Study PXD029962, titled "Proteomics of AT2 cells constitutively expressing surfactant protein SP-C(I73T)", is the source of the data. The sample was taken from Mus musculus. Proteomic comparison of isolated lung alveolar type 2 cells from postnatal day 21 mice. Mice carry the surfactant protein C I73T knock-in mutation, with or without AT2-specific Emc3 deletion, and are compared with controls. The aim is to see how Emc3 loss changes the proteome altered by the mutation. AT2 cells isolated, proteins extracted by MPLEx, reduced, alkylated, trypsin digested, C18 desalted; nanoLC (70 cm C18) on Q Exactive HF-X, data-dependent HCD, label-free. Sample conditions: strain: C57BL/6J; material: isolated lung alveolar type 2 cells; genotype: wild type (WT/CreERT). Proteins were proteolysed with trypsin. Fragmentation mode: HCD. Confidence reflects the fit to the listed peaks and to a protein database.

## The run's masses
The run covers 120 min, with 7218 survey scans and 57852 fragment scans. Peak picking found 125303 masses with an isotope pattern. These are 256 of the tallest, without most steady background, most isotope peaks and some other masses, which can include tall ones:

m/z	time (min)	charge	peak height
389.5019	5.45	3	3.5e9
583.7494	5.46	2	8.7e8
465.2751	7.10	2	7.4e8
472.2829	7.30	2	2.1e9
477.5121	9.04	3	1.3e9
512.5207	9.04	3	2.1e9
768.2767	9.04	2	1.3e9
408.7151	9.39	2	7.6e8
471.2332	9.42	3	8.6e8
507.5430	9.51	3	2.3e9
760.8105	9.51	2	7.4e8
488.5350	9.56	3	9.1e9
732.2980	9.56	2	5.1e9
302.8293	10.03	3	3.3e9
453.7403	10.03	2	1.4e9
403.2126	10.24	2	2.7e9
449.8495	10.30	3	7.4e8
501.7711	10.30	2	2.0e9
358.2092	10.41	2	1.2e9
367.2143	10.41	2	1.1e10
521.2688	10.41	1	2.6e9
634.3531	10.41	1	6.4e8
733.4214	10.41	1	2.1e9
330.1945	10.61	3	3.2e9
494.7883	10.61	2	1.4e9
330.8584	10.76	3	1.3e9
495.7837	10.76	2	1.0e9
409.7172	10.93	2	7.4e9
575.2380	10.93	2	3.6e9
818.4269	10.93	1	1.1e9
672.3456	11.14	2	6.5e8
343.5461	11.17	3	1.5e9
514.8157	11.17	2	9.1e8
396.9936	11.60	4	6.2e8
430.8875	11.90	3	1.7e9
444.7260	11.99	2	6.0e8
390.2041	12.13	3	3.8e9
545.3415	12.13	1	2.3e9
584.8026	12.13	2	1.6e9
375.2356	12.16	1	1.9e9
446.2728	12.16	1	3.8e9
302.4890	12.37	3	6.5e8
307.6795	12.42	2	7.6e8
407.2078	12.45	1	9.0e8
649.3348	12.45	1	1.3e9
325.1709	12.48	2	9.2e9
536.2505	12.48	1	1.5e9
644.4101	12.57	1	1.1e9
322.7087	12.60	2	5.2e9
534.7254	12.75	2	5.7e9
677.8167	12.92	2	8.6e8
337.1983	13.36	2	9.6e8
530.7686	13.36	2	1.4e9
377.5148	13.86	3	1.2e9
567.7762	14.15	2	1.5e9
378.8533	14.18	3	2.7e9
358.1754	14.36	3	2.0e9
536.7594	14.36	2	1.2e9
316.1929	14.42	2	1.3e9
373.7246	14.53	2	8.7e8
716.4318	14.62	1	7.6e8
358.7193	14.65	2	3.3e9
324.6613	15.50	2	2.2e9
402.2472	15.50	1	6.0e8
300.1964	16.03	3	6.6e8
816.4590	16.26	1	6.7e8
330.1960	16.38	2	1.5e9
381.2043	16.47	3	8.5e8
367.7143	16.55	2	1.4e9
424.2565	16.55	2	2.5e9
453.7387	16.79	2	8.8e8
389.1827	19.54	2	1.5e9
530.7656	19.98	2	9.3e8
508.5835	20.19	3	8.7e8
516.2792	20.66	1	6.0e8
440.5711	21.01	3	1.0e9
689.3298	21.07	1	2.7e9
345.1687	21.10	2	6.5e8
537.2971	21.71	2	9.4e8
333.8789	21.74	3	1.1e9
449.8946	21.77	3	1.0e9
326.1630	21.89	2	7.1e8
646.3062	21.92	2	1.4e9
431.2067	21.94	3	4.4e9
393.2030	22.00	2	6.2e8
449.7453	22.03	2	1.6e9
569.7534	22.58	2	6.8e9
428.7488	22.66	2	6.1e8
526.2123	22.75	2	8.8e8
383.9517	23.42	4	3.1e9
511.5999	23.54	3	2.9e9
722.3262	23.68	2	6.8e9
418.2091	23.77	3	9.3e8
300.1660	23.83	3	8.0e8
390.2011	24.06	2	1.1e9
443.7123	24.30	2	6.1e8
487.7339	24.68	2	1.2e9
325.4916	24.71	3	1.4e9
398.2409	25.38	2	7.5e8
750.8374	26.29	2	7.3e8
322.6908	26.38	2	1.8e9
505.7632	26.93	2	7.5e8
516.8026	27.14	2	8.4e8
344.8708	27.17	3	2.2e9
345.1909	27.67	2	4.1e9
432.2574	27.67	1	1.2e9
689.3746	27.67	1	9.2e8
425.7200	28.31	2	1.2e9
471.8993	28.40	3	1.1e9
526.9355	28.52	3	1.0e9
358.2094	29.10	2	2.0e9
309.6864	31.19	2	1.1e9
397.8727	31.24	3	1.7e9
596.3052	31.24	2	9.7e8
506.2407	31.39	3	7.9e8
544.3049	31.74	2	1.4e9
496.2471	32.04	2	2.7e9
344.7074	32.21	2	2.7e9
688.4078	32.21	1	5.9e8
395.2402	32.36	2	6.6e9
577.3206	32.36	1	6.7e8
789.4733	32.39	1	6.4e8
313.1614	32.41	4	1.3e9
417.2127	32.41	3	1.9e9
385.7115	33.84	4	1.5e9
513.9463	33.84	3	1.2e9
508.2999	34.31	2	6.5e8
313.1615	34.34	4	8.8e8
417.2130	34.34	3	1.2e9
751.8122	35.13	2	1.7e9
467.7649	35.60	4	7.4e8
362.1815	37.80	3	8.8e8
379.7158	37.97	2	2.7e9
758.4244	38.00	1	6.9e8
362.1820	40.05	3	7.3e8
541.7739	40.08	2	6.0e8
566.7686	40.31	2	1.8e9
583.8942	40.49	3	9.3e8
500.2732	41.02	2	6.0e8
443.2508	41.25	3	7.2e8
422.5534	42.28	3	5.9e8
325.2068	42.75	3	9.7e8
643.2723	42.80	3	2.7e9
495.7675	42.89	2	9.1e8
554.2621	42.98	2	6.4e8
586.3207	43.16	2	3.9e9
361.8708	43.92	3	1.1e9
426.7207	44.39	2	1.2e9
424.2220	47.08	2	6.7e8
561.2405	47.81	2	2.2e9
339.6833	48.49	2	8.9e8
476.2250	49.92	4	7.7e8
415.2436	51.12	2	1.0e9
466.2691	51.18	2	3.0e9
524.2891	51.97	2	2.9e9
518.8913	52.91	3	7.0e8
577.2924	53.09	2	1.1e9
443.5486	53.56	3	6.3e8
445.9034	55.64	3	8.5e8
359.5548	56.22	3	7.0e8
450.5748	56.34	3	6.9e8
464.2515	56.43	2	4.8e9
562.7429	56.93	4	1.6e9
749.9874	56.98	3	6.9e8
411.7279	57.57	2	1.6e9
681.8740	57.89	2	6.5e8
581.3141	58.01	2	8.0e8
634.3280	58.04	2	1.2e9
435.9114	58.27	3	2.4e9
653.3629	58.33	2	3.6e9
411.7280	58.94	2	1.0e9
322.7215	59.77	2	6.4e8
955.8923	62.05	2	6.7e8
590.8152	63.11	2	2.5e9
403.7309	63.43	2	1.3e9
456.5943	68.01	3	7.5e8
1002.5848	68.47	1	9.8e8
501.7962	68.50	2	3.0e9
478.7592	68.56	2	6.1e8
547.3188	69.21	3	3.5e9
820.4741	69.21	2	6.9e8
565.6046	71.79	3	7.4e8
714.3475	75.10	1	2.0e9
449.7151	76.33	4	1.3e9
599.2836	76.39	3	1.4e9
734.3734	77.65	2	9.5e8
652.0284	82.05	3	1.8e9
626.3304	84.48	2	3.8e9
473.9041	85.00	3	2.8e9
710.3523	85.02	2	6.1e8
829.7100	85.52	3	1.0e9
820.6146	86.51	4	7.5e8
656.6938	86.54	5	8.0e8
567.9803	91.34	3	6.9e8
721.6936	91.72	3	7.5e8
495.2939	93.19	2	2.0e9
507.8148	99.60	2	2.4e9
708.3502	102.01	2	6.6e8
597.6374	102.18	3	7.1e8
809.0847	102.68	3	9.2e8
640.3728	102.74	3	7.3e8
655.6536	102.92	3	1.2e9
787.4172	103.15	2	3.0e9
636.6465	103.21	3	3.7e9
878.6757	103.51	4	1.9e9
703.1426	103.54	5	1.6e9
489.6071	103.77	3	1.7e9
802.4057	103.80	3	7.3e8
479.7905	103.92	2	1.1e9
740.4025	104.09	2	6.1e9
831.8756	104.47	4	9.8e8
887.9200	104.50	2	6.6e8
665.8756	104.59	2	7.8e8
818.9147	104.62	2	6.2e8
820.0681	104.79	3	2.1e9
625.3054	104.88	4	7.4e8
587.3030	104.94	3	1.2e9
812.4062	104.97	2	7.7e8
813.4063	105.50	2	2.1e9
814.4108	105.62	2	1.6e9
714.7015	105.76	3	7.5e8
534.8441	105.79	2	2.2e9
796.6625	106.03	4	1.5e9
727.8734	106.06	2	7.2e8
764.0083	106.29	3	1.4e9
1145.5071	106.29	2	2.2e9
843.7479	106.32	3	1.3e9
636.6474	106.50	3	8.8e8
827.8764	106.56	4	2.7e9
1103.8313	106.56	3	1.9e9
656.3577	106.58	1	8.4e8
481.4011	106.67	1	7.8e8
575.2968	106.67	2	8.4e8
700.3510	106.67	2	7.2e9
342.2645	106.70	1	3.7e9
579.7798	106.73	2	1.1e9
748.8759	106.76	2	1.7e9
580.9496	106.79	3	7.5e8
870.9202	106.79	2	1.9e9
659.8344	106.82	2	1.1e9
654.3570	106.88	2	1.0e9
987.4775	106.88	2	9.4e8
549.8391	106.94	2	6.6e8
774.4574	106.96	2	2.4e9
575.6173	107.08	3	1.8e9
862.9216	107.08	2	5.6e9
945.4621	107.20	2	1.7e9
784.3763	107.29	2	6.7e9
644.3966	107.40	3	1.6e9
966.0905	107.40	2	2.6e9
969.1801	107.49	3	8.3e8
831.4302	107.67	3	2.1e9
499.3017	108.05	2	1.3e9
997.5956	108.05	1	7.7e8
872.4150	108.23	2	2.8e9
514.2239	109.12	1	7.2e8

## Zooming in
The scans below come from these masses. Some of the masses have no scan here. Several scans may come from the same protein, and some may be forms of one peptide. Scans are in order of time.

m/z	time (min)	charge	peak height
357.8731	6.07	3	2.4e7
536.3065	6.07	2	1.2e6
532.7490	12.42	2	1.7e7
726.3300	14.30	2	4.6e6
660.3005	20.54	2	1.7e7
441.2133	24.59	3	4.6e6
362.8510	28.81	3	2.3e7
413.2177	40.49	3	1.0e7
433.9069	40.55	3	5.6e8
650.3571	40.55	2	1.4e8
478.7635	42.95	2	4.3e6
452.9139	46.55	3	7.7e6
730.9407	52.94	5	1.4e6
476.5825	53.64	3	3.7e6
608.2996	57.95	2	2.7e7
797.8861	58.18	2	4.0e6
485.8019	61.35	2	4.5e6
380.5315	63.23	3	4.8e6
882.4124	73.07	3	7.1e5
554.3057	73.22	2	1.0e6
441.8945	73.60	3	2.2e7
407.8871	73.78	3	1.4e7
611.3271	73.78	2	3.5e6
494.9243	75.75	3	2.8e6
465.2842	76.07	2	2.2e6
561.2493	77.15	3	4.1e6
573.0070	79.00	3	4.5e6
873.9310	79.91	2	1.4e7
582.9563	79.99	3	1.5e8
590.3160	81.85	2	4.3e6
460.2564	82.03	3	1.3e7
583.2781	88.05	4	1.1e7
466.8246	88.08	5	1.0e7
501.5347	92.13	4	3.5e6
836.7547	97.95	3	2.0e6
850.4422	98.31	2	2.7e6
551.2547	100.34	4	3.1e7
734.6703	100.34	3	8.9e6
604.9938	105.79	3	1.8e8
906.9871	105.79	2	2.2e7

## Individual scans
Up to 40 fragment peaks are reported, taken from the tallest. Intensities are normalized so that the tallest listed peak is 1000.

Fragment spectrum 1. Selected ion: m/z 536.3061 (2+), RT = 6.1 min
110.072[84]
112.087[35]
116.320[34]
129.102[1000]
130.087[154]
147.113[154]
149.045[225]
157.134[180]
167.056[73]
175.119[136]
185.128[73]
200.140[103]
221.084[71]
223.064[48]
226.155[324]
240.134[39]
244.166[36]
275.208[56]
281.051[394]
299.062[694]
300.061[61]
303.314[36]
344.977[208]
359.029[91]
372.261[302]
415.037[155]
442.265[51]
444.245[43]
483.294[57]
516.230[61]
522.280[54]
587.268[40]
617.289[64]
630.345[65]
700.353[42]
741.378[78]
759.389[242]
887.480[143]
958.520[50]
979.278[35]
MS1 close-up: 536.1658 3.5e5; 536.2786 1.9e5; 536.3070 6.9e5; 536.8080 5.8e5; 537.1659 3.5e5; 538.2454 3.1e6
Assignment: LAKEEEPKK (confident)
From: MICOS complex subunit Mic27 (Apool, Q78IK4)
Peak identities: 129.102 = y1-H2O, 130.087 = y1-NH3, 147.113 = y1, 157.134 = a2, 185.128 = b2, 275.208 = y2, 372.261 = y3, 442.265 = b4, 444.245 = y7^2, 483.294 = y4-H2O, 516.230 = internal KEEE, 630.345 = y5, 700.353 = b6, 741.378 = y6-H2O, 759.389 = y6, 887.480 = y7, 958.520 = y8

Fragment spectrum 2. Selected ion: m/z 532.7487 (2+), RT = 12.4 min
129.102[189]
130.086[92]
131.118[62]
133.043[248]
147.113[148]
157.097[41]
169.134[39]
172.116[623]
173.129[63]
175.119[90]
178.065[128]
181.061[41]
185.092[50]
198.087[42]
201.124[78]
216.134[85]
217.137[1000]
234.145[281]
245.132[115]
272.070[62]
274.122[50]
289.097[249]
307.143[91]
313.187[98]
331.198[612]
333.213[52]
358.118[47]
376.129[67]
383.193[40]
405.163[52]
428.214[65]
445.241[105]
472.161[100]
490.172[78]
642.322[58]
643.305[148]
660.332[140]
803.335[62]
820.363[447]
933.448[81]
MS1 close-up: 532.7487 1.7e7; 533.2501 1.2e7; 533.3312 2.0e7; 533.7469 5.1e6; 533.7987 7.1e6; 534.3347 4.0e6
Assignment: MLC[Carbamidomethyl]QSNPSK (confident)
From: Leukocyte elastase inhibitor (Serpinb9, O08797)
Peak identities: 129.102 = y1-H2O, 130.086 = y1-NH3, 133.043 = imm(C(cam)), 147.113 = y1, 157.097 = internal PS-CO, 185.092 = internal PS, 216.134 = y2-H2O, 217.137 = a2, 234.145 = y2, 245.132 = b2, 274.122 = internal LC[Carbamidomethyl], 289.097 = internal C[Carbamidomethyl]Q, 313.187 = y3-H2O, 331.198 = y3, 358.118 = internal C[Carbamidomethyl]QS-H2O, 376.129 = internal C[Carbamidomethyl]QS, 405.163 = b3, 428.214 = y4-NH3, 445.241 = y4, 490.172 = internal C[Carbamidomethyl]QSN, 642.322 = y6-H2O, 643.305 = y6-NH3, 660.332 = y6, 803.335 = y7-NH3, 820.363 = y7, 933.448 = y8

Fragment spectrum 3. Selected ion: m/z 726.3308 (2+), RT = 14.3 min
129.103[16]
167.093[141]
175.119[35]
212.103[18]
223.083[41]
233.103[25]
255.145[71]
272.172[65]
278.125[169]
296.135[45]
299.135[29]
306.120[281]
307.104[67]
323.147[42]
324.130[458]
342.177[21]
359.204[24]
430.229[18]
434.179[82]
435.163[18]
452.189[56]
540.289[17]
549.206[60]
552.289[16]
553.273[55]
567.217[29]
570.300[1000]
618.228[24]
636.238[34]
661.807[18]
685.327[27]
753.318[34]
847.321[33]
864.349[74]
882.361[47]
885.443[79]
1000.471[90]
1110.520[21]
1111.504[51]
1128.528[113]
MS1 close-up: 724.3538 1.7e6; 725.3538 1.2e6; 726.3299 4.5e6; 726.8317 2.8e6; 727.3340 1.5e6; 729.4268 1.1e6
Assignment: EH[Carbamidomethyl]QDSLDPNSPR (possible); or [Carbamidomethyl]-EHQDSLDPNSPR (unlikely)
From: Cytochrome P450 2F2 (Cyp2f2, P33267), if the peptide is right
Peak identities (first sequence): 175.119 = y1, 212.103 = internal PN, 255.145 = y2-NH3, 272.172 = y2, 296.135 = a2, 299.135 = internal PNS, 306.120 = b2-H2O, 323.147 = internal H[Carbamidomethyl]Q, 324.130 = b2, 342.177 = y3-NH3, 359.204 = y3, 434.179 = b3-H2O, 435.163 = b3-NH3, 452.189 = b3, 549.206 = b4-H2O, 552.289 = y5-H2O, 553.273 = y5-NH3, 567.217 = b4, 570.300 = y5, 636.238 = b5-H2O, 661.807 = y11^2, 685.327 = y6, 864.349 = b7-H2O, 882.361 = b7, 885.443 = y8, 1000.471 = y9, 1110.520 = y10-H2O, 1111.504 = y10-NH3, 1128.528 = y10

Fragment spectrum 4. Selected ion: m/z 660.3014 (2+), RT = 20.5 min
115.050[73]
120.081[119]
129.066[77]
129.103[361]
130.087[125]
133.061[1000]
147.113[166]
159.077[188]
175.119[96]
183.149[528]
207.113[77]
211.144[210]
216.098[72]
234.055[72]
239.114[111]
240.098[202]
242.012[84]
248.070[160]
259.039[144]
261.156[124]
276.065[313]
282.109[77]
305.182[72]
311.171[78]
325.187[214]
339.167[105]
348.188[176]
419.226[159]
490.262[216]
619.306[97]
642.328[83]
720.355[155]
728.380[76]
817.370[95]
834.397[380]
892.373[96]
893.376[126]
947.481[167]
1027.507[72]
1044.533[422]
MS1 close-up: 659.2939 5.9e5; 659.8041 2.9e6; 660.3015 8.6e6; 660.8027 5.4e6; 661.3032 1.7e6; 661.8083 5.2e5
Assignment: DC[Carbamidomethyl]PLNTEAASNK (confident)
From: AP-1 complex subunit beta-1 (Ap1b1, O35643)
Peak identities: 129.103 = y1-H2O, 130.087 = y1-NH3, 147.113 = y1, 248.070 = a2, 261.156 = y2, 276.065 = b2, 325.187 = internal PLN, 348.188 = y3, 419.226 = y4, 490.262 = y5, 619.306 = y6, 720.355 = y7, 817.370 = y8-NH3, 834.397 = y8, 947.481 = y9, 1027.507 = y10-NH3, 1044.533 = y10

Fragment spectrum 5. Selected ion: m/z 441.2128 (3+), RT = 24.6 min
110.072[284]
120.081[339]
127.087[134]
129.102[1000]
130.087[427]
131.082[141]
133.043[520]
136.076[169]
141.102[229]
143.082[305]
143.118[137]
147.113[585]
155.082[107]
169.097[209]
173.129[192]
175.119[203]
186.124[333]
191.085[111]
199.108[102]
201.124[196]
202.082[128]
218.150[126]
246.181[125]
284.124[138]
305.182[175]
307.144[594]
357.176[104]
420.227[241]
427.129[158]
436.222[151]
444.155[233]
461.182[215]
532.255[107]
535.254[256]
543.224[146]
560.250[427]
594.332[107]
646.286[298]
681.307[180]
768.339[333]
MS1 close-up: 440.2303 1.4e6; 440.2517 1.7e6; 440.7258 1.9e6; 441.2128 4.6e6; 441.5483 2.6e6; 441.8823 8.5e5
Assignment: [Carbamidomethyl]-C[Carbamidomethyl]DKVVQDLC[Carbamidomethyl]K (possible); or C[Carbamidomethyl]DK[Carbamidomethyl]VVQDLC[Carbamidomethyl]K (unlikely)
From: Electron transfer flavoprotein subunit alpha, mitochondrial (Etfa, Q99LC5), if the peptide is right
Peak identities (first sequence): 129.102 = y1-H2O, 130.087 = y1-NH3, 133.043 = imm(C(cam)), 147.113 = y1, 307.144 = y2, 357.176 = internal QDL, 420.227 = y3, 444.155 = b3-NH3, 461.182 = b3, 532.255 = a4, 535.254 = y4, 543.224 = b4-NH3, 560.250 = b4, 646.286 = y5-NH3

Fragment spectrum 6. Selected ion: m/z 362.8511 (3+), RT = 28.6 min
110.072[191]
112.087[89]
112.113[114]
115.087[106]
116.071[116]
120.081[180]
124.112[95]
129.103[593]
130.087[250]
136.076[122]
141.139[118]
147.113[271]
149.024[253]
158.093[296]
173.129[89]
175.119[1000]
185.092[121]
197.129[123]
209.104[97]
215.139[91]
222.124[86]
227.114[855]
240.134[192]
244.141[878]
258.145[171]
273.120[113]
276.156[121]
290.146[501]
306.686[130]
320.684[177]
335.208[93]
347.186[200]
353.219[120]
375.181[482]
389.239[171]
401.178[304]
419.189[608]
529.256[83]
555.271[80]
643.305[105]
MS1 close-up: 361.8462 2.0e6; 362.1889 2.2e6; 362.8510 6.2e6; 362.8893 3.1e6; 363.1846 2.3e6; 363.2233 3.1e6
Assignment: SRMPT[Dehydrated]LEDR (probable)
From: Cytochrome P450 2F2 (Cyp2f2, P33267)
Peak identities: 112.087 = imm(R-NH3), 158.093 = y1-NH3, 175.119 = y1, 197.129 = internal T[Dehydrated]L, 227.114 = b2-NH3, 244.141 = b2, 273.120 = y2-NH3, 290.146 = y2, 347.186 = a3, 375.181 = b3, 401.178 = y3-H2O, 419.189 = y3, 555.271 = b5

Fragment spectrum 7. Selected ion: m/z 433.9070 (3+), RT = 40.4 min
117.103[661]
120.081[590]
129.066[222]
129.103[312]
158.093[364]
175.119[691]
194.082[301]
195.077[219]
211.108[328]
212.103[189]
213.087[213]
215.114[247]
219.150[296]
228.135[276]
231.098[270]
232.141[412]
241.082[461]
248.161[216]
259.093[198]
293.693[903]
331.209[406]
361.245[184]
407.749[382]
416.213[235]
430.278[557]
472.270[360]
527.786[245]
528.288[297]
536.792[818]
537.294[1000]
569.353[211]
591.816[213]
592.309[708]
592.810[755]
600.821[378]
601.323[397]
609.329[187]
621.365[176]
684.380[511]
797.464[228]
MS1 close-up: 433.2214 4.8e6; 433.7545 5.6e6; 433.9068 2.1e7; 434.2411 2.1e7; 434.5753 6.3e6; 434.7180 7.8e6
Assignment: VQEEIDRVVGR (confident)
From: Cytochrome P450 2F2 (Cyp2f2, P33267) (or a close relative)
Peak identities: 158.093 = y1-NH3, 175.119 = y1, 211.108 = b2-NH3, 215.114 = y2-NH3, 228.135 = b2, 231.098 = internal EE-CO, 232.141 = y2, 241.082 = internal EE-H2O, 259.093 = internal EE, 293.693 = y5^2, 331.209 = y3, 407.749 = y7^2, 430.278 = y4, 472.270 = y8^2, 527.786 = y9-H2O^2, 528.288 = y9-H2O^2 iso1, 536.792 = y9^2, 537.294 = y9^2 iso1, 569.353 = y5-NH3, 591.816 = y10-H2O^2, 592.309 = y10-NH3^2, 592.810 = y10-NH3^2 iso1, 600.821 = y10^2, 601.323 = y10^2 iso1, 684.380 = y6-NH3, 797.464 = y7-NH3

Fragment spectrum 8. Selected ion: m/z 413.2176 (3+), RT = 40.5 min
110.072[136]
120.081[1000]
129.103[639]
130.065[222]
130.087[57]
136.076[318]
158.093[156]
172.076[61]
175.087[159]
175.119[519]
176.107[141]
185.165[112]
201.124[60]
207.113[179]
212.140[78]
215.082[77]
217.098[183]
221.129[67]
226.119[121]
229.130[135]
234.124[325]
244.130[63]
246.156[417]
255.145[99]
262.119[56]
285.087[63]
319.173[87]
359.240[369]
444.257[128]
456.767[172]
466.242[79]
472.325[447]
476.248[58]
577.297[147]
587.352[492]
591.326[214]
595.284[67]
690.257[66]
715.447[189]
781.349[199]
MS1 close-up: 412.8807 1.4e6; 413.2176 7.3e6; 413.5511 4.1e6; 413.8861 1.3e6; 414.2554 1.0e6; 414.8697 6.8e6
Assignment: NFGGM[Oxidation]KDLIAR (confident)
From: Cytochrome P450 2F2 (Cyp2f2, P33267)
Peak identities: 120.081 = imm(F), 158.093 = y1-NH3, 175.119 = y1, 229.130 = y2-NH3, 234.124 = a2, 244.130 = internal KD, 246.156 = y2, 262.119 = b2, 359.240 = y3, 472.325 = y4, 587.352 = y5, 715.447 = y6

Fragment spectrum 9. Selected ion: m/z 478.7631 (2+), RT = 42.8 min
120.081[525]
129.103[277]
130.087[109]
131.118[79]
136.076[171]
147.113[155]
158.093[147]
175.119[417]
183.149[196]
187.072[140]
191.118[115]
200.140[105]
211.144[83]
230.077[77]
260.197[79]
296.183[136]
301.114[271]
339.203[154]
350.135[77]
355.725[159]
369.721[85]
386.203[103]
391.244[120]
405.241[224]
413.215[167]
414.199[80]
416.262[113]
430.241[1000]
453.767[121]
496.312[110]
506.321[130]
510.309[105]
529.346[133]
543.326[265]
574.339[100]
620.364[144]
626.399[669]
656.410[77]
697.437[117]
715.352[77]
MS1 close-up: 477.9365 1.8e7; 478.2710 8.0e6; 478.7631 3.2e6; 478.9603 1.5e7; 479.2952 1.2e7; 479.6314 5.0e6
Assignment: ADNLIPGTR (confident)
From: Inositol-3-phosphate synthase 1 (Isyna1, Q9JHU9)
Peak identities: 158.093 = y1-NH3, 175.119 = y1, 187.072 = b2, 301.114 = b3, 386.203 = a4, 413.215 = y4-NH3, 414.199 = b4, 430.241 = y4, 543.326 = y5, 656.410 = y6
Likely interfering peptide: RRPLNTAPIQLR [z=3] - 416.262 = y3, 529.346 = y4, 626.399 = y5, 697.437 = y6

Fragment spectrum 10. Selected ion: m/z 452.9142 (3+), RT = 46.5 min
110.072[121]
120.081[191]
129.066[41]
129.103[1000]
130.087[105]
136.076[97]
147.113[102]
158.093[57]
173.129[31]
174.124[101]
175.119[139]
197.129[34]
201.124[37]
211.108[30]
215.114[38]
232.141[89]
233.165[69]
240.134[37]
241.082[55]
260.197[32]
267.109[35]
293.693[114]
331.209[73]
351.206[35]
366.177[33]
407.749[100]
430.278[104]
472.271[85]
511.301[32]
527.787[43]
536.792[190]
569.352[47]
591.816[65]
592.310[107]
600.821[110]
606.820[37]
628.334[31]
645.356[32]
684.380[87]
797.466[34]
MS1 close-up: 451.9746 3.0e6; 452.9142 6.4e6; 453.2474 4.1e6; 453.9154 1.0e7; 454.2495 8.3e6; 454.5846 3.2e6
Compared with scan 7, this peptide measures about 57.02 Da heavier. Recurring here: that scan's y2, y3, y4, y5^2, y7^2, y8^2, y9^2 and y10^2.
Assignment: [Carbamidomethyl]-VQEEIDRVVGR (probable)
From: Cytochrome P450 2F2 (Cyp2f2, P33267) (or a close relative)
Peak identities: 129.103 = a1, 158.093 = y1-NH3, 175.119 = y1, 215.114 = y2-NH3, 232.141 = y2, 293.693 = y5^2, 331.209 = y3, 351.206 = y6^2, 407.749 = y7^2, 430.278 = y4, 472.271 = y8^2, 527.787 = y9-H2O^2, 536.792 = y9^2, 569.352 = y5-NH3, 592.310 = y10-NH3^2, 600.821 = y10^2, 684.380 = y6-NH3, 797.466 = y7-NH3

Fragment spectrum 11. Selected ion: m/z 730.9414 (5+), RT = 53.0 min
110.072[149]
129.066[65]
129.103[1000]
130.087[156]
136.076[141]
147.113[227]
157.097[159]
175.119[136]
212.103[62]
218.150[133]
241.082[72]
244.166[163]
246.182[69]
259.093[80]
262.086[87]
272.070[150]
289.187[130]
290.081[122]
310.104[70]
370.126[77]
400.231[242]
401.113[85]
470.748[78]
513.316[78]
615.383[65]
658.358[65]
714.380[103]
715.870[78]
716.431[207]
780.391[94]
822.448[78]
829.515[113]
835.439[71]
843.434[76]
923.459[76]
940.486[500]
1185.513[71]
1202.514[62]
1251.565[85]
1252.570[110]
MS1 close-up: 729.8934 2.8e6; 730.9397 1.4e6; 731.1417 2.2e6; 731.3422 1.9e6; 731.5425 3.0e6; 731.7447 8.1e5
Assignment: GVQC[Carbamidomethyl]EEEEEEKKDSGVASTEDSSSSHITAAALAAK (possible)
From: Gephyrin (Gphn, Q8BUV3), if the peptide is right
Peak identities: 110.072 = imm(H), 129.103 = a2, 130.087 = y1-NH3, 147.113 = y1, 157.097 = b2, 218.150 = y2, 241.082 = internal EE-H2O, 259.093 = internal EE, 262.086 = internal C[Carbamidomethyl]E-CO, 272.070 = internal C[Carbamidomethyl]E-H2O, 289.187 = y3, 290.081 = internal C[Carbamidomethyl]E, 615.383 = y7, 716.431 = y8, 829.515 = y9

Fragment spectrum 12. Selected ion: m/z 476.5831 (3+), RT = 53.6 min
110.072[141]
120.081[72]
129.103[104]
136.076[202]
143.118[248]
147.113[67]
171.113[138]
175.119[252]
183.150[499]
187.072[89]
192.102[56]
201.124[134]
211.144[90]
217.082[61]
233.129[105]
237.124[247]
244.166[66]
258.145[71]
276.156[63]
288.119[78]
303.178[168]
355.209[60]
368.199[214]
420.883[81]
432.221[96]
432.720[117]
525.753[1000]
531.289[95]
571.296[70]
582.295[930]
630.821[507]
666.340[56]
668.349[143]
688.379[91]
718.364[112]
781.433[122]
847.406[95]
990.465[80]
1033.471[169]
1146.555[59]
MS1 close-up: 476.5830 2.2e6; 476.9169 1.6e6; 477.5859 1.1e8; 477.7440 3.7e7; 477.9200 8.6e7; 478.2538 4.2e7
Assignment: PYTDAVIHEVQR (probable)
From: Cytochrome P450 2F2 (Cyp2f2, P33267)
Peak identities: 110.072 = imm(H), 136.076 = imm(Y), 175.119 = y1, 233.129 = a2, 303.178 = y2, 531.289 = y4, 668.349 = y5, 781.433 = y6

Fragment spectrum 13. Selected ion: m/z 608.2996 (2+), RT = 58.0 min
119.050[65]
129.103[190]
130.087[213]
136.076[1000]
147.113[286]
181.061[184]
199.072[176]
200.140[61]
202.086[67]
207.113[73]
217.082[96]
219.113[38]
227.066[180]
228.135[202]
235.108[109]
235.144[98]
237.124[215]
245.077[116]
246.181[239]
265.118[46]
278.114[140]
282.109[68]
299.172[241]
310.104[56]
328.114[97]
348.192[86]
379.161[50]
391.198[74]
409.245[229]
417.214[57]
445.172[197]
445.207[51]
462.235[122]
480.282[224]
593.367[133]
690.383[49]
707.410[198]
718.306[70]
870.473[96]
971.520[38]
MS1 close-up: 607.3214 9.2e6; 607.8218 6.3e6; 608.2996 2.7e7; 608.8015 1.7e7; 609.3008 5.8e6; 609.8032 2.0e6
Assignment: EDTYNLAYVK (confident)
From: Leukocyte elastase inhibitor (Serpinb9, O08797)
Peak identities: 129.103 = y1-H2O, 130.087 = y1-NH3, 136.076 = imm(Y), 147.113 = y1, 200.140 = internal NL-CO, 207.113 = internal AY-CO, 217.082 = a2, 227.066 = b2-H2O, 228.135 = internal NL, 235.108 = internal AY, 237.124 = internal TY-CO, 245.077 = b2, 246.181 = y2, 265.118 = internal TY, 278.114 = internal YN, 299.172 = internal NLA, 328.114 = b3-H2O, 348.192 = internal LAY, 379.161 = internal TYN, 391.198 = internal YNL, 409.245 = y3, 462.235 = internal YNLA, 480.282 = y4, 593.367 = y5, 690.383 = y6-NH3, 707.410 = y6, 718.306 = b6-H2O, 870.473 = y7, 971.520 = y8

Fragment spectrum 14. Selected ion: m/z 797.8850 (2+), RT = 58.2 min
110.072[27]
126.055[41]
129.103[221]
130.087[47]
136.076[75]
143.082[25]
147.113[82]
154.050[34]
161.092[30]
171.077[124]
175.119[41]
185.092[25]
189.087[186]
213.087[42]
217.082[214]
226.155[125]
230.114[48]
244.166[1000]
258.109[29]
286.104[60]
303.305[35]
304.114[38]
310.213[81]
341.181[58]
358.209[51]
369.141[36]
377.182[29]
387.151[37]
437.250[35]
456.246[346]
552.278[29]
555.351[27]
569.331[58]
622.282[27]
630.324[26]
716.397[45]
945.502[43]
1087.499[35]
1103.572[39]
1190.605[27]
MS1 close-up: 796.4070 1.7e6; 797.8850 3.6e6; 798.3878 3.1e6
Assignment: SESTSGTTQFIPDPK (confident)
From: MICOS complex subunit Mic27 (Apool, Q78IK4)
Peak identities: 129.103 = y1-H2O, 130.087 = y1-NH3, 147.113 = y1, 185.092 = internal PD-CO, 189.087 = a2, 213.087 = internal PD, 217.082 = b2, 226.155 = y2-H2O, 230.114 = internal TQ, 244.166 = y2, 286.104 = b3-H2O, 304.114 = b3, 341.181 = y3-H2O, 377.182 = internal TQF, 387.151 = b4-H2O, 456.246 = y4, 569.331 = y5, 716.397 = y6, 945.502 = y8, 1103.572 = y10, 1190.605 = y11

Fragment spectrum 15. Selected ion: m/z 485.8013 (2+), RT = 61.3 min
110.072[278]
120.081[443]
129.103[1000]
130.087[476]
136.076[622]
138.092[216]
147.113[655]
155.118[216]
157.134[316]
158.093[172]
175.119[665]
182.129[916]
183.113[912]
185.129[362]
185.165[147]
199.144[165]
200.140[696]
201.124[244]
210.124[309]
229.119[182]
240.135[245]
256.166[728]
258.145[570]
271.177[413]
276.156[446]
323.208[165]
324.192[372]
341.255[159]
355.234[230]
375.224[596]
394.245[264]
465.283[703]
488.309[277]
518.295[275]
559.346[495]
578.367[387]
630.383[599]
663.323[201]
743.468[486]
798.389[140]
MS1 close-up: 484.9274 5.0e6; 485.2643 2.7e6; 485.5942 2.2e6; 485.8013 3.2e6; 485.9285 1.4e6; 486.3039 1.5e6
Assignment: QVLAAIVEK (confident)
From: Phosphoacetylglucosamine mutase (Pgm3, Q9CYR6)
Peak identities: 129.103 = y1-H2O, 130.087 = y1-NH3, 147.113 = y1, 157.134 = internal LA-CO, 185.129 = internal LA, 200.140 = a2, 201.124 = internal VE-CO, 210.124 = b2-H2O, 229.119 = internal VE, 256.166 = internal LAA, 258.145 = y2-H2O, 276.156 = y2, 323.208 = b3-H2O, 324.192 = b3-NH3, 355.234 = internal VLAA, 375.224 = y3, 394.245 = b4-H2O, 465.283 = b5-H2O, 488.309 = y4, 559.346 = y5, 578.367 = b6-H2O, 630.383 = y6, 743.468 = y7

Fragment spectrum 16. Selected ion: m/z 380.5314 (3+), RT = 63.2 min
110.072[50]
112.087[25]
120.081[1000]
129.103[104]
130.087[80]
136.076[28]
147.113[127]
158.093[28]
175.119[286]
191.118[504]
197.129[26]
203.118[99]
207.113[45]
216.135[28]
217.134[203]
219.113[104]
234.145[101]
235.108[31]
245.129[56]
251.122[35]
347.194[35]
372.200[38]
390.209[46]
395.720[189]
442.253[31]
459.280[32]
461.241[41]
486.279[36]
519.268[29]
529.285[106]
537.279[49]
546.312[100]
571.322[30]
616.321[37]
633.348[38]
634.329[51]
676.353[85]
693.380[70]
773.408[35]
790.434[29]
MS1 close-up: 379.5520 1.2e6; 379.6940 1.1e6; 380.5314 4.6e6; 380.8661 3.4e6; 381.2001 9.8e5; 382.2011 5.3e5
Assignment: AFMPFSAGRR (confident)
From: Cytochrome P450 2F2 (Cyp2f2, P33267) (or a close relative)
Peak identities: 112.087 = imm(R-NH3), 120.081 = imm(F), 158.093 = y1-NH3, 175.119 = y1, 191.118 = a2, 207.113 = internal FS-CO, 217.134 = internal PF-CO, 219.113 = b2, 235.108 = internal FS, 245.129 = internal PF, 347.194 = y6^2, 372.200 = internal SAGR, 395.720 = y7^2, 442.253 = y4-NH3, 459.280 = y4, 461.241 = y8^2, 529.285 = y5-NH3, 546.312 = y5, 616.321 = internal PFSAGR, 676.353 = y6-NH3, 693.380 = y6, 773.408 = y7-NH3, 790.434 = y7

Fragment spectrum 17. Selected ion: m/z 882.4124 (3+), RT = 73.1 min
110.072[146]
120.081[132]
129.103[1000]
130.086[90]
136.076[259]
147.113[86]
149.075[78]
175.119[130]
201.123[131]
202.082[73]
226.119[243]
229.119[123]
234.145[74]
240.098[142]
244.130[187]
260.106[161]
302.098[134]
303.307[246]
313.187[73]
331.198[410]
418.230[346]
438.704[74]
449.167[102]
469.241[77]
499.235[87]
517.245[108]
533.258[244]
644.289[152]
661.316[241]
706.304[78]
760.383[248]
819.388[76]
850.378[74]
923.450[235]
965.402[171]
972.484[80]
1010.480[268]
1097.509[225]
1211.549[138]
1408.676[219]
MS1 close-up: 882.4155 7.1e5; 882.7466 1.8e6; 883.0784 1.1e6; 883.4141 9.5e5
Assignment: MQKEFGEDLVEQNSSYVQDSPSK (confident)
From: mRNA cap guanine-N(7) methyltransferase (Rnmt, Q9D0L8)
Peak identities: 120.081 = imm(F), 129.103 = y1-H2O, 130.086 = y1-NH3, 136.076 = imm(Y), 147.113 = y1, 201.123 = internal DL-CO, 202.082 = internal NS, 229.119 = internal DL, 234.145 = y2, 260.106 = b2, 302.098 = internal GED, 313.187 = y3-H2O, 331.198 = y3, 418.230 = y4, 449.167 = internal FGED, 499.235 = b4-H2O, 517.245 = b4, 533.258 = y5, 644.289 = y6-NH3, 661.316 = y6, 760.383 = y7, 850.378 = b7, 923.450 = y8, 965.402 = b8, 1010.480 = y9, 1097.509 = y10, 1211.549 = y11

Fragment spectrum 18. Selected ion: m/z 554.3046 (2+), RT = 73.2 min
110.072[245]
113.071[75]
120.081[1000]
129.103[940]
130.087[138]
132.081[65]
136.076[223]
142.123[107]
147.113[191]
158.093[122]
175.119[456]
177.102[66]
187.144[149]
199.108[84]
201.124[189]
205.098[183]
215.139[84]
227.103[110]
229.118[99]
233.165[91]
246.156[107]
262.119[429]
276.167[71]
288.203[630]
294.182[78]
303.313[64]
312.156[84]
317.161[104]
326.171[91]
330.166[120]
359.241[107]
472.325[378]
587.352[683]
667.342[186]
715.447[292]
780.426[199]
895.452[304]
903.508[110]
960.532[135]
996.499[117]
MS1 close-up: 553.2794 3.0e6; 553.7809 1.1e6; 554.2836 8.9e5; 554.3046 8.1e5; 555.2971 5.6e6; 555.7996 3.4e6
Compared with scan 8, this peptide measures about 130.04 Da lighter. Recurring here: that scan's y1, y2, y3, y4, y5 and y6.
Assignment: FGGMKDLIAR (confident)
From: Cytochrome P450 2F2 (Cyp2f2, P33267)
Peak identities: 120.081 = imm(F), 158.093 = y1-NH3, 175.119 = y1, 177.102 = a2, 201.124 = internal DL-CO, 205.098 = b2, 229.118 = internal DL, 246.156 = y2, 262.119 = b3, 294.182 = y5^2, 359.241 = y3, 472.325 = y4, 587.352 = y5, 715.447 = y6, 903.508 = y8, 960.532 = y9

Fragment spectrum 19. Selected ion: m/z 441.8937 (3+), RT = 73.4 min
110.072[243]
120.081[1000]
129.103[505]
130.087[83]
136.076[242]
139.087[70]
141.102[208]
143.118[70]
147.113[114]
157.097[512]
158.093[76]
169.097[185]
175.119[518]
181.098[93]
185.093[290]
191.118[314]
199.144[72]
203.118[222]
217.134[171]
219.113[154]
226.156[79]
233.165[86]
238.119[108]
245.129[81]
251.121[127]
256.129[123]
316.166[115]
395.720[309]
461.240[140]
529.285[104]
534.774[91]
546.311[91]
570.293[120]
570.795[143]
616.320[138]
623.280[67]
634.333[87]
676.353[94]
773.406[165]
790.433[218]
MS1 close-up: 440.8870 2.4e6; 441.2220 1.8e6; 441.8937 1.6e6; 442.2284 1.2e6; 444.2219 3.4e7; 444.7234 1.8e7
Relative to scan 16, the neutral mass is about 184.09 Da heavier. Recurring here: that scan's y1, y5, y7, y7^2 and y8^2.
Assignment: SPAFMPFSAGRR (confident)
From: Cytochrome P450 2F2 (Cyp2f2, P33267)
Peak identities: 120.081 = imm(F), 141.102 = internal PA-CO, 157.097 = a2, 158.093 = y1-NH3, 169.097 = internal PA, 175.119 = y1, 185.093 = b2, 191.118 = internal AF-CO, 217.134 = internal PF-CO, 219.113 = internal AF, 238.119 = b3-H2O, 245.129 = internal PF, 256.129 = b3, 316.166 = internal PAF, 395.720 = y7^2, 461.240 = y8^2, 529.285 = y5-NH3, 534.774 = y9^2, 546.311 = y5, 570.293 = y10^2, 570.795 = y10^2 iso1, 616.320 = internal PFSAGR, 676.353 = y6-NH3, 773.406 = y7-NH3, 790.433 = y7

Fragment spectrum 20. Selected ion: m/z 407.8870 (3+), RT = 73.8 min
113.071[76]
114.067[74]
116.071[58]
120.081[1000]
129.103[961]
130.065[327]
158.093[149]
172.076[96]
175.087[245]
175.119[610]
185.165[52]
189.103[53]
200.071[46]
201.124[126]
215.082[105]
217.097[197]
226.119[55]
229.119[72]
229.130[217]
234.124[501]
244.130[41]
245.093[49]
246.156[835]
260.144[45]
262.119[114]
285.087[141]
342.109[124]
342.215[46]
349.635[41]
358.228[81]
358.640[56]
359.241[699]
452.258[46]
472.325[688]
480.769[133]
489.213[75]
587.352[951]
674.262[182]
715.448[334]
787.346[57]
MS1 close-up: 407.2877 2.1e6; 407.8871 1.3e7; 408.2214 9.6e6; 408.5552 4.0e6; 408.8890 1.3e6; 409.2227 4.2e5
Relative to scan 8, this peptide measures about 15.99 Da lighter. Shared peaks include scan 8's b2, y1, y2, y3, y4, y5 and y6.
Assignment: NFGGMKDLIAR (confident)
From: Cytochrome P450 2F2 (Cyp2f2, P33267)
Peak identities: 120.081 = imm(F), 158.093 = y1-NH3, 175.119 = y1, 201.124 = internal DL-CO, 229.119 = internal DL, 229.130 = y2-NH3, 234.124 = a2, 244.130 = internal KD, 245.093 = b2-NH3, 246.156 = y2, 260.144 = internal MK, 262.119 = b2, 342.215 = y3-NH3, 358.228 = y6^2, 359.241 = y3, 452.258 = y8^2, 472.325 = y4, 480.769 = y9^2, 587.352 = y5, 715.448 = y6

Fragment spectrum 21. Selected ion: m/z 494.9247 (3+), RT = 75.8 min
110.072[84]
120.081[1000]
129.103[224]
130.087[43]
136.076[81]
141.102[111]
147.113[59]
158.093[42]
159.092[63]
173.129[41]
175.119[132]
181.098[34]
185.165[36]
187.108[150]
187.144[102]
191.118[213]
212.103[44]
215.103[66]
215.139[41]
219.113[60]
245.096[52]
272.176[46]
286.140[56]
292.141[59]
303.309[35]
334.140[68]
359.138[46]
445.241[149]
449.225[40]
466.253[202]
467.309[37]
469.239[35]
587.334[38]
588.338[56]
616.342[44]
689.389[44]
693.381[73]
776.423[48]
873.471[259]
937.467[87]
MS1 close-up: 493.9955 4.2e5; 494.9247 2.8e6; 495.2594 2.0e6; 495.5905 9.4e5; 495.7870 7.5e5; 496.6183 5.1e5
Assignment: FADVIPM[Oxidation]NLPH[Carbamidomethyl]R (likely); or FADVIP[Oxidation]MNLPH[Carbamidomethyl]R (unlikely)
From: Cytochrome P450 2F2 (Cyp2f2, P33267), if the peptide is right
Peak identities (first sequence): 110.072 = imm(H), 120.081 = imm(F), 158.093 = y1-NH3, 175.119 = y1, 187.108 = internal DV-CO, 191.118 = a2, 215.103 = internal DV, 219.113 = b2, 245.096 = internal PM[Oxidation], 286.140 = internal ADV, 292.141 = internal PH[Carbamidomethyl], 334.140 = b3, 359.138 = internal PM[Oxidation]N, 449.225 = y3-NH3, 466.253 = y3, 469.239 = y7^2, 693.381 = y5, 776.423 = y6-CH4SO, 873.471 = y7-CH4SO, 937.467 = y7

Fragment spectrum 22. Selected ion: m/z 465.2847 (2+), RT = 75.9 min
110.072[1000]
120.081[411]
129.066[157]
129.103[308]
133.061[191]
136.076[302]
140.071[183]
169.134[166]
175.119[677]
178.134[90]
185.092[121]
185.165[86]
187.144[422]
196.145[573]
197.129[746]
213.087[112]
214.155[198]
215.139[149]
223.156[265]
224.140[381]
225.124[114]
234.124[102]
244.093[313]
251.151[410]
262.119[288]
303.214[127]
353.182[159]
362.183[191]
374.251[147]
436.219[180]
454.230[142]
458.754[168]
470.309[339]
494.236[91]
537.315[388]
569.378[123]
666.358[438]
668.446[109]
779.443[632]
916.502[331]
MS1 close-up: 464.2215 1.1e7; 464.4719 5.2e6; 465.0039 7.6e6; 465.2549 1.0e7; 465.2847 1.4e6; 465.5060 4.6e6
Assignment: FNVVPVVR (confident)
From: Protein mab-21-like 4 (Mab21l4, Q8CEZ4)
Peak identities: 120.081 = imm(F), 175.119 = y1, 234.124 = a2, 262.119 = b2, 470.309 = y4, 569.378 = y5, 668.446 = y6

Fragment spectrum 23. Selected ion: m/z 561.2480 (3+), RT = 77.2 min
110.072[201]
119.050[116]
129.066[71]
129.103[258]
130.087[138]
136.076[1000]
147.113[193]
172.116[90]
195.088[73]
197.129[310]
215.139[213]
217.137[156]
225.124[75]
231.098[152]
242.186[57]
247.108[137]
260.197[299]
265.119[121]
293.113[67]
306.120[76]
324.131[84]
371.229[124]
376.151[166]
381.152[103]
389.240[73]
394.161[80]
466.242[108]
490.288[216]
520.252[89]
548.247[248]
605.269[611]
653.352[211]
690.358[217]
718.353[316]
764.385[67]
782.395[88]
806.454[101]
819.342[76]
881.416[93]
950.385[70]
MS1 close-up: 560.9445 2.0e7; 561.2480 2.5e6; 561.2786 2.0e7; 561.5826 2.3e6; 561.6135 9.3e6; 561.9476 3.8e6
Assignment: TEANSEEAMSPATSEK (unlikely); or MIVEC[Carbamidomethyl]VMNN[Ammonia-loss]ATC[Carbamidomethyl]TR (unlikely); or MIVEC[Carbamidomethyl]VMN[Ammonia-loss]NATC[Carbamidomethyl]TR (unlikely)
Peak identities (first sequence): 129.103 = y1-H2O, 130.087 = y1-NH3, 147.113 = y1, 231.098 = b2

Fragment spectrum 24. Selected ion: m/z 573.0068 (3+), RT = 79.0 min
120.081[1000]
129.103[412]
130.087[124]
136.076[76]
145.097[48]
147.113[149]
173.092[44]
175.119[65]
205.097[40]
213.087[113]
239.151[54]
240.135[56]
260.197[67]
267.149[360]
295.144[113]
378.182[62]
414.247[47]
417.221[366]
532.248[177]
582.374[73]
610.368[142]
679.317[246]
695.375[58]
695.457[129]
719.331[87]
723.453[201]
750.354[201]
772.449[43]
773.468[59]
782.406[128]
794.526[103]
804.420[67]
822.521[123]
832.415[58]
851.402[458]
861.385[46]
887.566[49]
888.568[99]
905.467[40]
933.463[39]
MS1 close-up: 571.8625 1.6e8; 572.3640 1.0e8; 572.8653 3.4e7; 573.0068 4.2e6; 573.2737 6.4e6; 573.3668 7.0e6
Assignment: LGSRPVIVLSGYQTVK (probable)
From: Cytochrome P450 2F2 (Cyp2f2, P33267)
Peak identities: 129.103 = y1-H2O, 130.087 = y1-NH3, 136.076 = imm(Y), 147.113 = y1, 240.135 = b3-H2O, 414.247 = b4, 582.374 = a6, 610.368 = b6, 695.375 = y6, 695.457 = a7, 723.453 = b7, 782.406 = y7, 794.526 = a8, 822.521 = b8

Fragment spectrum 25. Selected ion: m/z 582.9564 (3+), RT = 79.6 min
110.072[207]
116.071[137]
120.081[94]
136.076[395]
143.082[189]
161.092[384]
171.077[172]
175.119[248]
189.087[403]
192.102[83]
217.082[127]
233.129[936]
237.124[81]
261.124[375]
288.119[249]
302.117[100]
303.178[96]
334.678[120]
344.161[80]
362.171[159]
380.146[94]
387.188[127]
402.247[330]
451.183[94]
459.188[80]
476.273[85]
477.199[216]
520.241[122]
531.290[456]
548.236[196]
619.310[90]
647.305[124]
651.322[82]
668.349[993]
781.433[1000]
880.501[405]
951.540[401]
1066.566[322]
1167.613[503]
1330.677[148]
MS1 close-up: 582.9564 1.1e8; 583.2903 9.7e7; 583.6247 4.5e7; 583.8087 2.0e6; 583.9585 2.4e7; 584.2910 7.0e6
Compared with scan 12, the neutral mass is about 319.12 Da heavier. Recurring here: scan 12's y1, y2, y4, y5 and y6.
Assignment: TSMPYTDAVIHEVQR (confident)
From: Cytochrome P450 2F2 (Cyp2f2, P33267)
Peak identities: 110.072 = imm(H), 136.076 = imm(Y), 161.092 = a2, 171.077 = b2-H2O, 175.119 = y1, 189.087 = b2, 217.082 = internal TD, 233.129 = internal PY-CO, 261.124 = internal PY, 288.119 = internal TDA, 302.117 = b3-H2O, 303.178 = y2, 334.678 = y5^2, 344.161 = internal PYT-H2O, 362.171 = internal PYT, 380.146 = internal YTD, 387.188 = internal TDAV, 402.247 = y3, 451.183 = internal YTDA, 476.273 = y8^2, 477.199 = internal PYTD, 531.290 = y4, 548.236 = internal PYTDA, 647.305 = internal PYTDAV, 651.322 = y5-NH3, 668.349 = y5, 781.433 = y6, 880.501 = y7, 951.540 = y8, 1066.566 = y9, 1167.613 = y10, 1330.677 = y11

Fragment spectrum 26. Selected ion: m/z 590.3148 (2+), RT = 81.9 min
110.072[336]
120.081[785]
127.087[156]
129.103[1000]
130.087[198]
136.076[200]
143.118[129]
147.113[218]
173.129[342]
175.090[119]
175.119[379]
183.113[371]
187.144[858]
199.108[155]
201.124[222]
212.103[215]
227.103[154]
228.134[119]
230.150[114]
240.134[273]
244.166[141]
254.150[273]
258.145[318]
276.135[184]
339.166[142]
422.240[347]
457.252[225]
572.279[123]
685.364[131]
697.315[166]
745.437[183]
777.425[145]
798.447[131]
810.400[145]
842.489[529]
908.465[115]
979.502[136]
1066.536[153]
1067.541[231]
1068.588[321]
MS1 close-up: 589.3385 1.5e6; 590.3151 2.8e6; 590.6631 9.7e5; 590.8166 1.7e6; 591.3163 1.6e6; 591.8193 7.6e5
Assignment: ISAMQNIFQK (confident)
From: Protein mab-21-like 4 (Mab21l4, Q8CEZ4)
Peak identities: 120.081 = imm(F), 129.103 = y1-H2O, 130.087 = y1-NH3, 147.113 = y1, 173.129 = a2, 183.113 = b2-H2O, 201.124 = b2, 244.166 = a3, 254.150 = b3-H2O, 258.145 = y2-NH3, 422.240 = y3, 777.425 = y6, 908.465 = y7, 979.502 = y8, 1066.536 = y9

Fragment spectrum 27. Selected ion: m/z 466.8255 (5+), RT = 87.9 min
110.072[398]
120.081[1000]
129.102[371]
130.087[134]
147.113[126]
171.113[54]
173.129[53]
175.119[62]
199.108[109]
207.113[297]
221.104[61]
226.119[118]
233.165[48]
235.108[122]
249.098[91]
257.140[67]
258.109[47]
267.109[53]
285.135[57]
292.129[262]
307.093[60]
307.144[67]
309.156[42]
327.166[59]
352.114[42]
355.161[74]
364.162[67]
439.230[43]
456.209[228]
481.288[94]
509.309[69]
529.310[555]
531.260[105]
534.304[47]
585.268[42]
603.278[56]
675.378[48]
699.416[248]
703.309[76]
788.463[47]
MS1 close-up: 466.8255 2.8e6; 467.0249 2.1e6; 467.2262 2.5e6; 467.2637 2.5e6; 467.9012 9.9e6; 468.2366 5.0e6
Assignment: TPQEFNPEHFLDDNHSFKK (probable)
From: Cytochrome P450 2F2 (Cyp2f2, P33267)
Peak identities: 110.072 = imm(H), 120.081 = imm(F), 129.102 = y1-H2O, 130.087 = y1-NH3, 147.113 = y1, 171.113 = a2, 199.108 = b2, 207.113 = internal SF-CO, 226.119 = internal PQ, 235.108 = internal SF, 249.098 = internal EH-H2O, 257.140 = internal HF-CO, 258.109 = internal QE, 267.109 = internal EH, 285.135 = internal HF, 309.156 = b3-H2O, 327.166 = b3, 355.161 = internal PQE, 364.162 = internal PEH, 456.209 = b4, 509.309 = y4, 585.268 = b5-H2O, 603.278 = b5

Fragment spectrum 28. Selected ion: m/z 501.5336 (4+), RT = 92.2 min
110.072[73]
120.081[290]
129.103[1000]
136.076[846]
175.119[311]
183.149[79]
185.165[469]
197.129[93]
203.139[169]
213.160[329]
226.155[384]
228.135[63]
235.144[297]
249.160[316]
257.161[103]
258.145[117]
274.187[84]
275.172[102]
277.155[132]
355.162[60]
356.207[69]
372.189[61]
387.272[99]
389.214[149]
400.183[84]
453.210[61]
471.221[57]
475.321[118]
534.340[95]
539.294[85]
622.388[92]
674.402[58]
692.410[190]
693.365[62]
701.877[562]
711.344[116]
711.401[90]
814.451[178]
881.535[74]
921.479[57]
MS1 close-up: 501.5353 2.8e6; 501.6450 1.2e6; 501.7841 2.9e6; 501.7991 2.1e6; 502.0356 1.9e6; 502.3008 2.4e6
Assignment: IYVPKPLDRNDGTFLVR (confident)
From: Protein O-glucosyltransferase 3 (Poglut3, G5E897)
Peak identities: 120.081 = imm(F), 136.076 = imm(Y), 175.119 = y1, 185.165 = internal LV-CO, 197.129 = internal VP, 213.160 = internal LV, 226.155 = internal PK, 249.160 = a2, 257.161 = y2-NH3, 274.187 = y2, 277.155 = b2, 387.272 = y3, 534.340 = y4, 539.294 = y9^2, 674.402 = y6-H2O, 692.410 = y6, 693.365 = y12-NH3^2, 701.877 = y12^2, 711.344 = internal PLDRND, 814.451 = y14^2, 921.479 = y8

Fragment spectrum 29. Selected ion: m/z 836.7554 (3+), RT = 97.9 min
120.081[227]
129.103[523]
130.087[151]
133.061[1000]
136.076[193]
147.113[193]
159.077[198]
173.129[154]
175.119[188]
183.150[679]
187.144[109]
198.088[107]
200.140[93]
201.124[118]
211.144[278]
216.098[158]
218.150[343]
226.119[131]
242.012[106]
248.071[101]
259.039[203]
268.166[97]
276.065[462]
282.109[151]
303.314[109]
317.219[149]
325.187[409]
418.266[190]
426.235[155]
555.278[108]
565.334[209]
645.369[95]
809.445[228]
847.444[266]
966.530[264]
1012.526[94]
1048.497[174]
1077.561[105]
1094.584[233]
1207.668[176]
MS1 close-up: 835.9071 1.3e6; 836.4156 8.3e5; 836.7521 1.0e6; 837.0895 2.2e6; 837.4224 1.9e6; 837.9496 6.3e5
Assignment: DC[Carbamidomethyl]PLNTEAASNKLQSSNIFTVAK (probable)
From: AP-1 complex subunit beta-1 (Ap1b1, O35643)
Peak identities: 120.081 = imm(F), 129.103 = y1-H2O, 130.087 = y1-NH3, 147.113 = y1, 200.140 = y2-H2O, 201.124 = y2-NH3, 218.150 = y2, 248.071 = a2, 276.065 = b2, 317.219 = y3, 325.187 = internal PLN, 418.266 = y4, 426.235 = internal PLNT, 555.278 = internal PLNTE, 565.334 = y5, 966.530 = y9, 1077.561 = y10-NH3, 1094.584 = y10, 1207.668 = y11

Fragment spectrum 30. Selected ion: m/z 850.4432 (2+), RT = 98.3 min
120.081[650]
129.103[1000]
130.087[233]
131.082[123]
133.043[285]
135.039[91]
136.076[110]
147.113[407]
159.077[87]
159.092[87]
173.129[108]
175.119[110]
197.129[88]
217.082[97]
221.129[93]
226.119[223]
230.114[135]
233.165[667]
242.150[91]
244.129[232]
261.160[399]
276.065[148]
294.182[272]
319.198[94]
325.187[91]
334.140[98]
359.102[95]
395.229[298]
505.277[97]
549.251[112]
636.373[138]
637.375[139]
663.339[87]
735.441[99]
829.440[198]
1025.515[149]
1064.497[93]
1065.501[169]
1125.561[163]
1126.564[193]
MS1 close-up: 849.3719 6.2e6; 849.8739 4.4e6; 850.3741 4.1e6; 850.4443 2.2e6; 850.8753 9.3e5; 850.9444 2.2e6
Assignment: LFADKTC[Carbamidomethyl]EVLQTFK (confident)
From: Leukocyte elastase inhibitor (Serpinb9, O08797)
Peak identities: 120.081 = imm(F), 129.103 = y1-H2O, 130.087 = y1-NH3, 133.043 = imm(C(cam)), 147.113 = y1, 230.114 = internal QT, 233.165 = a2, 242.150 = internal LQ, 244.129 = internal DK, 261.160 = b2, 294.182 = y2, 334.140 = internal FAD, 395.229 = y3, 505.277 = y4-H2O, 636.373 = y5, 735.441 = y6, 1125.561 = y9, 1126.564 = y9 iso1

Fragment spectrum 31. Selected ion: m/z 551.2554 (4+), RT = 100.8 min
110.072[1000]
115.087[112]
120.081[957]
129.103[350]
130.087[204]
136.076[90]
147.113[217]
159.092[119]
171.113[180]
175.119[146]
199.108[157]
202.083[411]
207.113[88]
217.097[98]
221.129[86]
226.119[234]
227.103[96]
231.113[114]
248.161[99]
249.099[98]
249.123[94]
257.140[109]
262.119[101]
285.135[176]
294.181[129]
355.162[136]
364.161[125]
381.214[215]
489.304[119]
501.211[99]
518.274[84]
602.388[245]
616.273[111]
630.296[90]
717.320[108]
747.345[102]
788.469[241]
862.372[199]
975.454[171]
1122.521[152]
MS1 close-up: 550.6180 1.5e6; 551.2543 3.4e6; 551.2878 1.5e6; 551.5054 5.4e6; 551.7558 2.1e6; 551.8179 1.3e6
Relative to scan 27, the neutral mass is about 128.10 Da lighter. Shared peaks include that scan's b2 and y1. Shifted by that mass: that scan's y4 to 381.214 (y3 here).
Assignment: TPQEFNPEHFLDDNHSFK (confident)
From: Cytochrome P450 2F2 (Cyp2f2, P33267)
Peak identities: 110.072 = imm(H), 120.081 = imm(F), 129.103 = y1-H2O, 130.087 = y1-NH3, 147.113 = y1, 171.113 = a2, 199.108 = b2, 226.119 = internal PQ, 227.103 = internal PE, 257.140 = internal HF-CO, 262.119 = internal FN, 285.135 = internal HF, 294.181 = y2, 355.162 = internal PQE, 364.161 = internal PEH, 381.214 = y3, 518.274 = y4, 616.273 = internal PQEFN, 630.296 = y10^2, 717.320 = b6, 747.345 = y6, 862.372 = y7, 975.454 = y8, 1122.521 = y9

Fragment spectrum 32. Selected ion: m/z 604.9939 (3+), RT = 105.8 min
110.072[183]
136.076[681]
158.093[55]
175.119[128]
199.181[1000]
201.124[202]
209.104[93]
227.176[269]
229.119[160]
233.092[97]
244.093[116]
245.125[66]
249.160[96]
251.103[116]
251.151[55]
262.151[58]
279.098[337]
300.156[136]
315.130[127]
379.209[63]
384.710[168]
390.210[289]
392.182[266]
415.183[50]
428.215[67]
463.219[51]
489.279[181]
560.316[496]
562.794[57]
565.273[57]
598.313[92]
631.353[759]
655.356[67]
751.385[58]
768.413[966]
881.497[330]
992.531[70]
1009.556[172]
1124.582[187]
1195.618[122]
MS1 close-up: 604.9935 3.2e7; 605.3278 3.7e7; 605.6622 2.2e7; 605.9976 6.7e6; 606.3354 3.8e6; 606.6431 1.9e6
Assignment: LLYDLADQLHAAVGASR (confident)
From: Electron transfer flavoprotein subunit alpha, mitochondrial (Etfa, Q99LC5)
Peak identities: 110.072 = imm(H), 136.076 = imm(Y), 158.093 = y1-NH3, 175.119 = y1, 199.181 = a2, 201.124 = internal DL-CO, 209.104 = internal HA, 227.176 = b2, 229.119 = internal DL, 244.093 = internal DQ, 245.125 = y2-NH3, 251.103 = internal YD-CO, 251.151 = internal LH, 262.151 = y2, 279.098 = internal YD, 300.156 = internal DLA, 315.130 = internal ADQ, 379.209 = internal QLH, 384.710 = y8^2, 390.210 = y4, 392.182 = internal LYD, 415.183 = internal DLAD, 428.215 = internal LADQ, 463.219 = internal YDLA, 489.279 = y5, 560.316 = y6, 562.794 = y11^2, 598.313 = y12^2, 631.353 = y7, 751.385 = y8-NH3, 768.413 = y8, 881.497 = y9, 992.531 = y10-NH3, 1009.556 = y10, 1124.582 = y11, 1195.618 = y12

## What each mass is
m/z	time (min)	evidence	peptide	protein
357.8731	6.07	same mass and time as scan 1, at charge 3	LAKEEEPKK	Apool
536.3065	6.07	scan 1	LAKEEEPKK	Apool
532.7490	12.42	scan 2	MLC[Carbamidomethyl]QSNPSK	Serpinb9
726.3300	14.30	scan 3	EH[Carbamidomethyl]QDSLDPNSPR (uncertain)	Cyp2f2, if the peptide is right
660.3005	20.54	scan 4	DC[Carbamidomethyl]PLNTEAASNK	Ap1b1
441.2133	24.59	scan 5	[Carbamidomethyl]-C[Carbamidomethyl]DKVVQDLC[Carbamidomethyl]K (only a guess)	Etfa, if the peptide is right
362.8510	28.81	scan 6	SRMPT[Dehydrated]LEDR	Cyp2f2
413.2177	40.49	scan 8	NFGGM[Oxidation]KDLIAR	Cyp2f2
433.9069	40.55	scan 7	VQEEIDRVVGR	Cyp2f2 (or a close relative)
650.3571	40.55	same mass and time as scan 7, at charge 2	VQEEIDRVVGR	Cyp2f2 (or a close relative)
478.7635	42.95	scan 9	ADNLIPGTR	Isyna1
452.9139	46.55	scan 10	[Carbamidomethyl]-VQEEIDRVVGR	Cyp2f2 (or a close relative)
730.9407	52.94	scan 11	GVQC[Carbamidomethyl]EEEEEEKKDSGVASTEDSSSSHITAAALAAK (uncertain)	Gphn, if the peptide is right
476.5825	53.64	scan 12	PYTDAVIHEVQR	Cyp2f2
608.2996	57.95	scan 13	EDTYNLAYVK	Serpinb9
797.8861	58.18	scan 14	SESTSGTTQFIPDPK	Apool
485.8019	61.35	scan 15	QVLAAIVEK	Pgm3
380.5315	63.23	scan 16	AFMPFSAGRR	Cyp2f2 (or a close relative)
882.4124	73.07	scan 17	MQKEFGEDLVEQNSSYVQDSPSK	Rnmt
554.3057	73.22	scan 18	FGGMKDLIAR	Cyp2f2
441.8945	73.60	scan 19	SPAFMPFSAGRR	Cyp2f2
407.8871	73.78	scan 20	NFGGMKDLIAR	Cyp2f2
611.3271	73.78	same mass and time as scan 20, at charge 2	NFGGMKDLIAR	Cyp2f2
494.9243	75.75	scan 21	FADVIPM[Oxidation]NLPH[Carbamidomethyl]R (uncertain)	Cyp2f2, if the peptide is right
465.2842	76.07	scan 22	FNVVPVVR	Mab21l4
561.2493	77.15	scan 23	TEANSEEAMSPATSEK (only a guess)	-
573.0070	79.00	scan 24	LGSRPVIVLSGYQTVK	Cyp2f2
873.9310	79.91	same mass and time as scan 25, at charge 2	TSMPYTDAVIHEVQR	Cyp2f2
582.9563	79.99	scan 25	TSMPYTDAVIHEVQR	Cyp2f2
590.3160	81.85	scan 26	ISAMQNIFQK	Mab21l4
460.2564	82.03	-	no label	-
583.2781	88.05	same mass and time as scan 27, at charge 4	TPQEFNPEHFLDDNHSFKK	Cyp2f2
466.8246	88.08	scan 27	TPQEFNPEHFLDDNHSFKK	Cyp2f2
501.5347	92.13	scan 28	IYVPKPLDRNDGTFLVR	Poglut3
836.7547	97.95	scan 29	DC[Carbamidomethyl]PLNTEAASNKLQSSNIFTVAK	Ap1b1
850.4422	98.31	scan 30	LFADKTC[Carbamidomethyl]EVLQTFK	Serpinb9
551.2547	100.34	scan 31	TPQEFNPEHFLDDNHSFK	Cyp2f2
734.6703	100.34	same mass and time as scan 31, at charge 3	TPQEFNPEHFLDDNHSFK	Cyp2f2
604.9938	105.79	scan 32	LLYDLADQLHAAVGASR	Etfa
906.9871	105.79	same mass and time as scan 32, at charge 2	LLYDLADQLHAAVGASR	Etfa

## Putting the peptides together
- Scans 1 and 14: 2 peptides of MICOS complex subunit Mic27 (Apool, Q78IK4). These scans cover residues 25-33 and 232-246 of its 265 residues.
- Scans 2, 13 and 30: 3 peptides of Leukocyte elastase inhibitor (Serpinb9, O08797). These scans cover residues 18-26, 92-105 and 201-210 of its 374 residues.
- Scans 4 and 29: 2 peptides of AP-1 complex subunit beta-1 (Ap1b1, O35643). These scans cover residues 862-884 of its 943 residues.
- Scans 6, 7, 8, 10, 12, 16, 18, 19, 20, 24, 25, 27 and 31: 11 peptides of Cytochrome P450 2F2 (Cyp2f2, P33267). These scans cover residues 70-85, 237-247, 324-358 and 404-434 of its 491 residues. 2 of the peptides could also come from a close relative. Scans 3 and 21 may belong here too.
- Scans 22 and 26: 2 peptides of Protein mab-21-like 4 (Mab21l4, Q8CEZ4). These scans cover residues 204-211 and 434-443 of its 452 residues.